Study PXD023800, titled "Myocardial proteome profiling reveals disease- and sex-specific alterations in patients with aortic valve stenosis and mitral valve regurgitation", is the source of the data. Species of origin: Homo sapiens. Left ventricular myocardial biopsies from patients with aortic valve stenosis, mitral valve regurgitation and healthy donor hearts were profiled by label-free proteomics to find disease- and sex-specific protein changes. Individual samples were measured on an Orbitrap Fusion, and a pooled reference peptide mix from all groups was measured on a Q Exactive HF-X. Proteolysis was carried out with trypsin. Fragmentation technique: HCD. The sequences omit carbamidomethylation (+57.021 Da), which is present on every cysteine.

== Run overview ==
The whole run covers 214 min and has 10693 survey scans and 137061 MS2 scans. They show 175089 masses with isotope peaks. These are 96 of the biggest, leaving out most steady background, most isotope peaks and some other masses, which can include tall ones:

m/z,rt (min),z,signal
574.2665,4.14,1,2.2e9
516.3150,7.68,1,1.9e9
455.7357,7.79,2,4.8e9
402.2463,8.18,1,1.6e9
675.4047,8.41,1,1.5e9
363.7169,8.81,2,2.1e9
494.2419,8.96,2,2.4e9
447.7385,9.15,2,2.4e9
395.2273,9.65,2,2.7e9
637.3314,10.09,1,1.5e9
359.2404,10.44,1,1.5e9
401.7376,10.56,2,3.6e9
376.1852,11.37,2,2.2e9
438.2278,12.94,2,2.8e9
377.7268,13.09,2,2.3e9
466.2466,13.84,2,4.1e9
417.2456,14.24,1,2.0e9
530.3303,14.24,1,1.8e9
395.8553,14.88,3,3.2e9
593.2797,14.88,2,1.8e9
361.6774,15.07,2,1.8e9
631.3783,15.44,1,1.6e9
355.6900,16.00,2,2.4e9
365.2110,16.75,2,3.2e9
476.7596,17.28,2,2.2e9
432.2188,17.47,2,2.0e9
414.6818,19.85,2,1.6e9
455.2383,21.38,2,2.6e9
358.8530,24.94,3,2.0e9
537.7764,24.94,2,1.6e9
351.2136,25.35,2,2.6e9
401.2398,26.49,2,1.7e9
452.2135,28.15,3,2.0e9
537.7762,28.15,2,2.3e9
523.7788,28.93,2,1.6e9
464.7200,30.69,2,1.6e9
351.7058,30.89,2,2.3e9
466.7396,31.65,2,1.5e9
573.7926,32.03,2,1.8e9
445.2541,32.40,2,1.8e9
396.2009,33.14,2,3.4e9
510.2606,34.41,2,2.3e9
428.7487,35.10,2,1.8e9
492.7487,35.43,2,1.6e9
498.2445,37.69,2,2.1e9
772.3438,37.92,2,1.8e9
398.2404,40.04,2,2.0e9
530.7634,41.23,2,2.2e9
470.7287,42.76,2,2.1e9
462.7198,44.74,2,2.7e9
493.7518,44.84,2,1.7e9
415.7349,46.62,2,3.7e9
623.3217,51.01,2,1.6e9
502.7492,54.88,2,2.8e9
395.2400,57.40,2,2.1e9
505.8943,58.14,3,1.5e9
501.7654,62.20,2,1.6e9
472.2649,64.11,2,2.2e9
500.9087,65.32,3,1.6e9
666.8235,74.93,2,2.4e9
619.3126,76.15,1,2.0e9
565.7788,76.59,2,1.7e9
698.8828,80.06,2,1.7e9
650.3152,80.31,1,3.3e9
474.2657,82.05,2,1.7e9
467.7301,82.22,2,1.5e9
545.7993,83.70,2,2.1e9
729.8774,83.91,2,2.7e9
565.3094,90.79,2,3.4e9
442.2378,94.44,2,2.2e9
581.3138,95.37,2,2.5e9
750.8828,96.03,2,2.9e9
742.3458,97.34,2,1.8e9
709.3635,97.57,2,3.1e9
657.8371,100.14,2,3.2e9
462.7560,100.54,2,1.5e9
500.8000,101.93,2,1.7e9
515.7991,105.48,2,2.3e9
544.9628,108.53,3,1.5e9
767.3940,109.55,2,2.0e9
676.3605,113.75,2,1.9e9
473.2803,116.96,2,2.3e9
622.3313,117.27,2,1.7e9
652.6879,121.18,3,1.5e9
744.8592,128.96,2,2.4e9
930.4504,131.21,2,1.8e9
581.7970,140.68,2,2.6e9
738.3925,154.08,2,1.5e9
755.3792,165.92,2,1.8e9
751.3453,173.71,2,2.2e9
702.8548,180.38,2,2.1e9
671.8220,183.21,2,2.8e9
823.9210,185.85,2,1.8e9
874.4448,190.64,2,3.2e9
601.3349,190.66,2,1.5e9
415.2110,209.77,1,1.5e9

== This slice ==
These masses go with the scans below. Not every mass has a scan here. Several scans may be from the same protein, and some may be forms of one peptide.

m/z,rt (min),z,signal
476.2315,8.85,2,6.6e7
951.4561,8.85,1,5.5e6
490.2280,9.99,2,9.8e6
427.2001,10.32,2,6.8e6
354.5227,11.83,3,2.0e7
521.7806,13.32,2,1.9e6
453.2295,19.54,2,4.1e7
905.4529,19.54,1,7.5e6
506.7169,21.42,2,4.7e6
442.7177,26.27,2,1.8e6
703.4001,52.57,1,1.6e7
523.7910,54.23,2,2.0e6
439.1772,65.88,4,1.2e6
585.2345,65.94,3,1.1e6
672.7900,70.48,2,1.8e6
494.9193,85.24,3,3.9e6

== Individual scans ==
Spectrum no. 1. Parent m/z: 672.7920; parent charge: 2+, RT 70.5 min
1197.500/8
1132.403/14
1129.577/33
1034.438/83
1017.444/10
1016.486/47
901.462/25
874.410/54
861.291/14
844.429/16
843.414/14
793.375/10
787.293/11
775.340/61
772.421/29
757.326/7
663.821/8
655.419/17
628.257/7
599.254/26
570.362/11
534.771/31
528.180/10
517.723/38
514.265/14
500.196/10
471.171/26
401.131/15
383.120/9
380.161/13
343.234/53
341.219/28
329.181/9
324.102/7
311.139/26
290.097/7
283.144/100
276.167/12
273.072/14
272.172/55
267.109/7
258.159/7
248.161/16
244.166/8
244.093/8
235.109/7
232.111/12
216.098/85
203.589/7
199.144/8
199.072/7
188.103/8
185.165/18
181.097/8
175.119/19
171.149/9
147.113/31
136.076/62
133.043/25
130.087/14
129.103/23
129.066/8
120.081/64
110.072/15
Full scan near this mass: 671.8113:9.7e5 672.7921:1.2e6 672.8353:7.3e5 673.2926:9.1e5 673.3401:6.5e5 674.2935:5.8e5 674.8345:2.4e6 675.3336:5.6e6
Top candidate: FYCVTCHETK (confidence 99%)
Peak assignments: immonium H = 110.072; immonium F = 120.081; y1-H2O = 129.103; y1-NH3 = 130.087; immonium C(cam) = 133.043; immonium Y = 136.076; y1 = 147.113; y2 = 248.161; HE internal = 267.109; a2 = 283.144; b2 = 311.139; YC internal = 324.102; b3 = 471.171; y4 = 514.265; y8²⁺ = 517.723; y9²⁺ = 599.254; y6-H2O = 757.326; y6 = 775.340; y7 = 874.410; y8 = 1034.438; y9 = 1197.500

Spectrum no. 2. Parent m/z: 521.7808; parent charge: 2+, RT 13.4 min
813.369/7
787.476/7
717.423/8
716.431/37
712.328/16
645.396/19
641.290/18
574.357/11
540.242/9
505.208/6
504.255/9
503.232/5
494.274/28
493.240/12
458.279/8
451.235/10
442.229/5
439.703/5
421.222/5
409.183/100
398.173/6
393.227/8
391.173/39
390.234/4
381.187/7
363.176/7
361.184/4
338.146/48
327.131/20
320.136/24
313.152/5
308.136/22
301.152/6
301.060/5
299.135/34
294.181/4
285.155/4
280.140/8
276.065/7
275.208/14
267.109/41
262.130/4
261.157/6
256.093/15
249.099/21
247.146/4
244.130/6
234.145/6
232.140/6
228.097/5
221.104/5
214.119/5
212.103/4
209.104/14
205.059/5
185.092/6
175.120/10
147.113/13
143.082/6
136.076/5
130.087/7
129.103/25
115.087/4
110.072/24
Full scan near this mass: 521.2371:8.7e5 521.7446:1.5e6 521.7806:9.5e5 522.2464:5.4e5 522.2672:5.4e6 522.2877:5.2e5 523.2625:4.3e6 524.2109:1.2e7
Top candidate: GGDPAARSRR (confidence 60%); GGPDAARSRR (confidence 30%)
Peak assignments under the best match: y1 = 175.120; a4 = 299.135; b7²⁺ = 313.152; b4 = 327.131; b5 = 398.173; y4 = 574.357; y5 = 645.396; b8 = 712.328; y6 = 716.431

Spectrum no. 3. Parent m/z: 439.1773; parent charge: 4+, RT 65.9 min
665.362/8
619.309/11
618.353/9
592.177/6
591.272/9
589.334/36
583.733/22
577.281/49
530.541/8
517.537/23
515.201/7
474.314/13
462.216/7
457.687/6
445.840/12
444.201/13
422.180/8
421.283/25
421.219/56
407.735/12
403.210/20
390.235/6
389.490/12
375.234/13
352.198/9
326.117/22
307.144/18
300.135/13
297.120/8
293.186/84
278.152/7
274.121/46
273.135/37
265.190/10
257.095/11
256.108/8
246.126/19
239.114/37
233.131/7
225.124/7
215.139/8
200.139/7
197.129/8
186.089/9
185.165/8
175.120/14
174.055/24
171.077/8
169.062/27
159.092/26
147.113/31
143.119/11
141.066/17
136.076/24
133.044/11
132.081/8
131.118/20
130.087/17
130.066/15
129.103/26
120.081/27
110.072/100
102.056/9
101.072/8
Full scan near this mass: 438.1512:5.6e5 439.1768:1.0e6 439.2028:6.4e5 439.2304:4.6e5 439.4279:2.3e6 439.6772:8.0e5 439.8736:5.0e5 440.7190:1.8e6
Top candidate: EGQSWHDYCFHCK (confidence 99%)
Peak assignments: immonium Q = 101.072; a1 = 102.056; immonium H = 110.072; immonium F = 120.081; y1-H2O = 129.103; y1-NH3 = 130.087; immonium C(cam) = 133.044; immonium Y = 136.076; y1 = 147.113; immonium W = 159.092; b2-H2O = 169.062; b3-H2O = 297.120; y2 = 307.144; y8³⁺ = 389.490; y3 = 444.201; y6²⁺ = 457.687; y7²⁺ = 515.201; y8²⁺ = 583.733; y4 = 591.272

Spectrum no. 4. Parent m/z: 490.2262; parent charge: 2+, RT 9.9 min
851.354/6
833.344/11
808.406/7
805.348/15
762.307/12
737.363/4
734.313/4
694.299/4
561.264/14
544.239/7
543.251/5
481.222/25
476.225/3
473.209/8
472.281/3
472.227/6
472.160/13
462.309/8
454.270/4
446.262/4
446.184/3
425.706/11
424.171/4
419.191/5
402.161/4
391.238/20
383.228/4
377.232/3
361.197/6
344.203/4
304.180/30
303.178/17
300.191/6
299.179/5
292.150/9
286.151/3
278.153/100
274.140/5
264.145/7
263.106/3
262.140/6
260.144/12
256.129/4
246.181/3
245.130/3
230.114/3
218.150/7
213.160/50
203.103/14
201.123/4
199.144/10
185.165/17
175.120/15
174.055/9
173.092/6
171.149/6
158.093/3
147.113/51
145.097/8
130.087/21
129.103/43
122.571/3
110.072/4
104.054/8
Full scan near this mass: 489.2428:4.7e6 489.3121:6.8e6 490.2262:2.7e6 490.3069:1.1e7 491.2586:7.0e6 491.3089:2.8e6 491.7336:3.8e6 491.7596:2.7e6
Top candidate: EREEW[Dioxidation]AK (confidence 90%)
Peak assignments: y1-H2O = 129.103; y1-NH3 = 130.087; y1 = 147.113; y2-NH3 = 201.123; y2 = 218.150; b2 = 286.151; y3-NH3 = 419.191; y6²⁺ = 425.706; prec-H2O²⁺ = 481.222; b4 = 544.239; y5 = 694.299; a5 = 734.313; b5 = 762.307; a6 = 805.348; b6 = 833.344

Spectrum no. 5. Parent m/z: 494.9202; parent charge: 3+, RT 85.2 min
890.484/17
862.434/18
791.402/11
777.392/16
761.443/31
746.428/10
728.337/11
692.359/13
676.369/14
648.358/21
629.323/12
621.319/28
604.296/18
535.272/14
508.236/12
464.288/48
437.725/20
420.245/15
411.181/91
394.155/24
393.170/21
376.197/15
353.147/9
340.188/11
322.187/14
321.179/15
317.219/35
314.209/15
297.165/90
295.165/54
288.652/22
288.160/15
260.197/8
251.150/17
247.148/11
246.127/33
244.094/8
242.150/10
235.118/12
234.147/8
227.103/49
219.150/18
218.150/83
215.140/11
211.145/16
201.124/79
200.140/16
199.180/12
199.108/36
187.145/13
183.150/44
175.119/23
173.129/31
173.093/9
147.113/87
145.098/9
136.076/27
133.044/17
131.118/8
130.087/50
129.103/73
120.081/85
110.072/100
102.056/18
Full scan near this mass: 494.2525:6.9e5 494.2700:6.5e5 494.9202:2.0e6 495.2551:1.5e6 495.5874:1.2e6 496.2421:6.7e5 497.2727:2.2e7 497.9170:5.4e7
Top candidate: CLHPLAN[Ammonia-loss]ETFVAK (confidence 75%)
Peak assignments: immonium E = 102.056; immonium H = 110.072; immonium F = 120.081; y1-H2O = 129.103; y1-NH3 = 130.087; a1 = 133.044; y1 = 147.113; PL-CO internal = 183.150; y2-H2O = 200.140; y2-NH3 = 201.124; PL internal = 211.145; y2 = 218.150; HP internal = 235.118; a2 = 246.127; LH internal = 251.150; y3 = 317.219; b3-H2O = 393.170; b3 = 411.181; y4 = 464.288; b4 = 508.236; b5 = 621.319; y6-H2O = 676.369; b6 = 692.359; y7 = 791.402; y8 = 862.434

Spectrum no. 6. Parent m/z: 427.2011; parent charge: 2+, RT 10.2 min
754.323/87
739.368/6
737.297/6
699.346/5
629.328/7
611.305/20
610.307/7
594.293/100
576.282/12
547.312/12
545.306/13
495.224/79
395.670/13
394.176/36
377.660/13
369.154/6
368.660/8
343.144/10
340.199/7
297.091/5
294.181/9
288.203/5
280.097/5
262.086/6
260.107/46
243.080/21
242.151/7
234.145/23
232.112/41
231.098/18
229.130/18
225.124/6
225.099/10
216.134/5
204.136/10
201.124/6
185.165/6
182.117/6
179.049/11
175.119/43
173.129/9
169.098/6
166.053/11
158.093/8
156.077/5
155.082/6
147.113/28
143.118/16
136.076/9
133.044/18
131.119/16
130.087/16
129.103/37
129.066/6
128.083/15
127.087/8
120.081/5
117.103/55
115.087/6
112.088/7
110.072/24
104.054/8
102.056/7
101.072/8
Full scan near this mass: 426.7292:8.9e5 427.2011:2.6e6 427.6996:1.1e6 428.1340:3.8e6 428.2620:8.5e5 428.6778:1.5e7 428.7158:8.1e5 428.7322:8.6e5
Top candidate: VCVTCSK (confidence 99%)
Peak assignments: y1-H2O = 129.103; y1-NH3 = 130.087; immonium C(cam) = 133.044; y1 = 147.113; VT-CO internal = 173.129; VT internal = 201.124; y2-H2O = 216.134; a2 = 232.112; y2 = 234.145; b2 = 260.107; TC internal = 262.086; y6-H2O²⁺ = 368.660; y6-NH3²⁺ = 369.154; y3 = 394.176; y4 = 495.224; y5-H2O = 576.282; y5 = 594.293; y6-NH3 = 737.297; y6 = 754.323

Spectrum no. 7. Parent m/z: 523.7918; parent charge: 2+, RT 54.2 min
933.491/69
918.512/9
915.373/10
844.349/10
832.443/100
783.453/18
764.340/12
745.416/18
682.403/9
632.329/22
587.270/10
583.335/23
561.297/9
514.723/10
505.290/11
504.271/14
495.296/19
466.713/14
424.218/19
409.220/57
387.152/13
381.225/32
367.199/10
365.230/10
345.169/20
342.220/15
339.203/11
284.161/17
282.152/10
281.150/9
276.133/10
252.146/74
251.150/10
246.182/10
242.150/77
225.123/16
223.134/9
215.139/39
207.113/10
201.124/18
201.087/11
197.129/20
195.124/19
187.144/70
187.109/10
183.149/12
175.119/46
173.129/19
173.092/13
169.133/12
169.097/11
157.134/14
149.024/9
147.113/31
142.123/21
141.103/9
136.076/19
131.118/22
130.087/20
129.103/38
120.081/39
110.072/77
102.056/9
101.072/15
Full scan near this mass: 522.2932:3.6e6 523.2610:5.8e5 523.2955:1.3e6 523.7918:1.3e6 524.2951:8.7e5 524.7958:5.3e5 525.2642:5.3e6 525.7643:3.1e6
Top candidate: ITSLQEEVK (confidence 99%)
Peak assignments: immonium Q = 101.072; immonium E = 102.056; y1-H2O = 129.103; y1-NH3 = 130.087; y1 = 147.113; a2 = 187.144; b2-H2O = 197.129; b2 = 215.139; y2 = 246.182; b3-H2O = 284.161; QEE internal = 387.152; y4 = 504.271; y5 = 632.329; y6 = 745.416; y7 = 832.443; y8 = 933.491

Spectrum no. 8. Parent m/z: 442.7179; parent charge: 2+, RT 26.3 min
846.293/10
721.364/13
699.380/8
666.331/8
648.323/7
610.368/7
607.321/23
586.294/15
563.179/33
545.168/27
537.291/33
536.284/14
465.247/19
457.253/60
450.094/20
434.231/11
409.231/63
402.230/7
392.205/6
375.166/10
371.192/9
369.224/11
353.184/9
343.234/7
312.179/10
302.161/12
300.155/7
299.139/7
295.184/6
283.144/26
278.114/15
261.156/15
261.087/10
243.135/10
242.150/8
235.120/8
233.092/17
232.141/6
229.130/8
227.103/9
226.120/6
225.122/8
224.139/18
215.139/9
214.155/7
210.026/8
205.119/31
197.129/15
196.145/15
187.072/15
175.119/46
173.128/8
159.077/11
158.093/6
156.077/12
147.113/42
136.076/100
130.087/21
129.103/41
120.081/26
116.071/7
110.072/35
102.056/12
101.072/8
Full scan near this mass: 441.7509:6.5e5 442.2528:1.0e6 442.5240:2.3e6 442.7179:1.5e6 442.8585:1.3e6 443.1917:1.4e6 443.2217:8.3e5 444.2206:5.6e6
Top candidate: YNAAGFNK (confidence 99%)
Peak assignments: immonium F = 120.081; y1-H2O = 129.103; y1-NH3 = 130.087; immonium Y = 136.076; y1 = 147.113; b2-NH3 = 261.087; y2 = 261.156; b2 = 278.114; y4 = 465.247; y5 = 536.284; y6 = 607.321; y7 = 721.364

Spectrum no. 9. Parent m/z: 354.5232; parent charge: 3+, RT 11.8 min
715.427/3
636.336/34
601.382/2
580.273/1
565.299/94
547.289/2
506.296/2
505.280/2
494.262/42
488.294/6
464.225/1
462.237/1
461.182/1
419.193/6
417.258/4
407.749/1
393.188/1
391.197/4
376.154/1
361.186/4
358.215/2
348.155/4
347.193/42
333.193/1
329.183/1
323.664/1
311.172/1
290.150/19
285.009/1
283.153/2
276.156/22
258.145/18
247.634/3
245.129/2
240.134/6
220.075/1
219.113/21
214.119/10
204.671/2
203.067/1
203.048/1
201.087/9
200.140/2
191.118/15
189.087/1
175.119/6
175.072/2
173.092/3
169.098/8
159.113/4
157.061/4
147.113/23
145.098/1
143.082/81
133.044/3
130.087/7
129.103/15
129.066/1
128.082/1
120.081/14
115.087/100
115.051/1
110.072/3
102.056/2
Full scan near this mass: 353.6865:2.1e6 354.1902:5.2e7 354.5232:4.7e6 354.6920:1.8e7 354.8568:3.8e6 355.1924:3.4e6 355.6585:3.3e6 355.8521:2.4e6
Top candidate: CSVNLANKR (confidence 90%)
Peak assignments: a1 = 133.044; y1 = 175.119; a2 = 220.075; y6²⁺ = 358.215; y7²⁺ = 407.749; y3 = 417.258; b4 = 461.182; y4 = 488.294; y5 = 601.382; y6 = 715.427
Another precursor seems to contribute: AAAFAEK (2+, m/z 354.19): b2 = 143.082; y1 = 147.113; b3 = 214.119; y2 = 276.156; y3 = 347.193; b4 = 361.186; y4 = 494.262; y5 = 565.299; y6 = 636.336

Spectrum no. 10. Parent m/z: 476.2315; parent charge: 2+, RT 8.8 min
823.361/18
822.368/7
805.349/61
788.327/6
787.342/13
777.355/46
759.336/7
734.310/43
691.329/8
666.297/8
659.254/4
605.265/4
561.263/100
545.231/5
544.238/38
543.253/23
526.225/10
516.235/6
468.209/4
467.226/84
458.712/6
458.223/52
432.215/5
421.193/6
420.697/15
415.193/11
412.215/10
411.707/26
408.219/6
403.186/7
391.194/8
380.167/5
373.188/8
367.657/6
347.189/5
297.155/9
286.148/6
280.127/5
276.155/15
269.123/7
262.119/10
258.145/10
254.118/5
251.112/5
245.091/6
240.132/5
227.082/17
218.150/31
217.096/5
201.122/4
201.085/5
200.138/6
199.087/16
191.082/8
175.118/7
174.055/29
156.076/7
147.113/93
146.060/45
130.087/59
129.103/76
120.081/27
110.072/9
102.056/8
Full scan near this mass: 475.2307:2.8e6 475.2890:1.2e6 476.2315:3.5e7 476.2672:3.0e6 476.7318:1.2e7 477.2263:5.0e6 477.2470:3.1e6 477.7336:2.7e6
Relative to scan 4, the neutral mass is about 27.99 Da lighter. The peaks in common include scan 4's b2, b4, y1 and y2. Shifted by that mass, divided by the ion's charge: scan 4's b5 to 734.310, b6 to 805.349, y5 to 666.297, y6²⁺ to 411.707.
Top candidate: EREEW[Trp->Kynurenin]AK (confidence 90%)
Peak assignments: a1 = 102.056; y1-H2O = 129.103; y1-NH3 = 130.087; y1 = 147.113; y2-H2O = 200.138; y2-NH3 = 201.122; y2 = 218.150; W[Trp->Kynurenin]A internal = 262.119; b2-NH3 = 269.123; b2 = 286.148; b5²⁺ = 367.657; y3-NH3 = 391.194; y3 = 408.219; y6²⁺ = 411.707; b3 = 415.193; prec-H2O²⁺ = 467.226; b4-H2O = 526.225; b4 = 544.238; REEW[Trp->Kynurenin] internal = 605.265; y5 = 666.297; b5 = 734.310; a6 = 777.355; b6-H2O = 787.342; b6-NH3 = 788.327; b6 = 805.349

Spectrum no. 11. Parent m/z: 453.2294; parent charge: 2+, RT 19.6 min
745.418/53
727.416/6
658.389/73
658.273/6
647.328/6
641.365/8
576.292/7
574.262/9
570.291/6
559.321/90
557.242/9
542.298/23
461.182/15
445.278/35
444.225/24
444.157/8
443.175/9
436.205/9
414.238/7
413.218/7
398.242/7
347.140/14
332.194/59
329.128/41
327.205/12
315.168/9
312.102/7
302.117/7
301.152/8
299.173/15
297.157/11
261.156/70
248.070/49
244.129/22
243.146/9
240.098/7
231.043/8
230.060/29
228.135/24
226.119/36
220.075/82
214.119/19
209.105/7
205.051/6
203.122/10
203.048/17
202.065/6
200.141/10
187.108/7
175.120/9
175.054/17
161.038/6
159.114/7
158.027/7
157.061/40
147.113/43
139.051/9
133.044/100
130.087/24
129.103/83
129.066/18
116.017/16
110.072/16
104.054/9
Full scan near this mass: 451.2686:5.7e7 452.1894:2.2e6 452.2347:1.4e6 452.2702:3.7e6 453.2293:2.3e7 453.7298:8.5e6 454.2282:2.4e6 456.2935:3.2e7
Against scan 9, the neutral mass is about 156.10 Da lighter. The peaks in common include that scan's b4. Moved by the same mass: scan 9's y3 to 261.156 (y2 here), y4 to 332.194 (y3 here), y5 to 445.278 (y4 here), y6 to 559.321 (y5 here).
Top candidate: CSVNLANK (confidence 99%)
Peak assignments: y1-H2O = 129.103; y1-NH3 = 130.087; a1 = 133.044; y1 = 147.113; SV-CO internal = 159.114; SV internal = 187.108; NL-CO internal = 200.141; VN internal = 214.119; a2 = 220.075; NL internal = 228.135; b2-H2O = 230.060; y2-H2O = 243.146; y2-NH3 = 244.129; b2 = 248.070; y2 = 261.156; NLA internal = 299.173; SVN internal = 301.152; y3-NH3 = 315.168; VNL internal = 327.205; b3-H2O = 329.128; y3 = 332.194; b3 = 347.140; VNLA internal = 398.242; NLAN internal = 413.218; SVNL internal = 414.238; b4-H2O = 443.175; b4-NH3 = 444.157; prec-H2O²⁺ = 444.225; y4 = 445.278; b4 = 461.182; y5-NH3 = 542.298; b5-NH3 = 557.242; y5 = 559.321; b5 = 574.262; y6-NH3 = 641.365; y6 = 658.389; y7-H2O = 727.416; y7 = 745.418

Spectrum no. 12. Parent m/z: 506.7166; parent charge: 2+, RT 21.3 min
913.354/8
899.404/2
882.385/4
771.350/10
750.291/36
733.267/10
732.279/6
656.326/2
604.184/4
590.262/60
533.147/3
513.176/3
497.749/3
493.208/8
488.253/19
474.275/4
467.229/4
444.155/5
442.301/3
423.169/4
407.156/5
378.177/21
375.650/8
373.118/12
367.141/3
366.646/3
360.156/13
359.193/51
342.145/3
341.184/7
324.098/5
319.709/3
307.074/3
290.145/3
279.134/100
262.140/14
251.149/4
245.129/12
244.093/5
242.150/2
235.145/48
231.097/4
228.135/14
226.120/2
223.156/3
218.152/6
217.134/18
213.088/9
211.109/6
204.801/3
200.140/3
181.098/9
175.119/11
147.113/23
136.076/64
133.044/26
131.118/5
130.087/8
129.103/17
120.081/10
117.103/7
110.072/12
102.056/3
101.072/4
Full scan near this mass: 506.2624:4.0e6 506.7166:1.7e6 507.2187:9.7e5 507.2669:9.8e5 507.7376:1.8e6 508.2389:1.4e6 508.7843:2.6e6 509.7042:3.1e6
Top candidate: VYCPDCAK (confidence 99%)
Peak assignments: y1-H2O = 129.103; y1-NH3 = 130.087; immonium C(cam) = 133.044; immonium Y = 136.076; y1 = 147.113; y2-H2O = 200.140; PD internal = 213.088; y2 = 218.152; a2 = 235.145; b2-H2O = 245.129; y6-H2O²⁺ = 366.646; CPD internal = 373.118; y6²⁺ = 375.650; y3 = 378.177; b3 = 423.169; PDCA internal = 444.155; y4 = 493.208; CPDC internal = 533.147; y5 = 590.262; y6-H2O = 732.279; y6-NH3 = 733.267; y6 = 750.291; y7 = 913.354

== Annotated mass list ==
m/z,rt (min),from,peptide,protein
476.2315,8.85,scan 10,EREEW[Trp->Kynurenin]AK,UQCRB
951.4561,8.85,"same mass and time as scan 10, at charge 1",EREEW[Trp->Kynurenin]AK,UQCRB
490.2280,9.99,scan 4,EREEW[Dioxidation]AK,UQCRB
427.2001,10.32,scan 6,VCVTCSK,FHL1 (or a close relative)
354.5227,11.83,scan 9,CSVNLANKR,FHL1 (or a close relative)
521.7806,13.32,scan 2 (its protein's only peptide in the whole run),GGDPAARSRR (uncertain),"LRRK1, if the peptide is right (rests on one peptide)"
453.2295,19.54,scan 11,CSVNLANK,FHL1 (or a close relative)
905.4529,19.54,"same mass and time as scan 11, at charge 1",CSVNLANK,FHL1 (or a close relative)
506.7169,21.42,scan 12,VYCPDCAK,FHL1 (or a close relative)
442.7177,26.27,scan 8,YNAAGFNK,UQCRB
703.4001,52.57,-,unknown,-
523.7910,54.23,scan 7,ITSLQEEVK,ROCK1
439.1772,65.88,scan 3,EGQSWHDYCFHCK,FHL1 (or a close relative)
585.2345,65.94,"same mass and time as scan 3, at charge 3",EGQSWHDYCFHCK,FHL1 (or a close relative)
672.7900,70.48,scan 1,FYCVTCHETK,FHL1 (or a close relative)
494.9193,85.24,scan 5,CLHPLAN[Ammonia-loss]ETFVAK (uncertain),"FHL1 (or a close relative), if the peptide is right"

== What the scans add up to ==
- Scans 1, 3, 6, 9, 11 and 12: 6 peptides of Isoform 1 of Four and a half LIM domains protein 1 (FHL1, Q13642-1). These scans cover residues 148-157, 187-193, 241-253, 255-263 and 271-278 of its 280 residues. Each could also come from a close relative. Scan 5 may belong here too.
- Scans 4, 8 and 10: 2 peptides of Cytochrome b-c1 complex subunit 7 (UQCRB, P14927). These scans cover residues 22-29 and 104-110 of its 111 residues.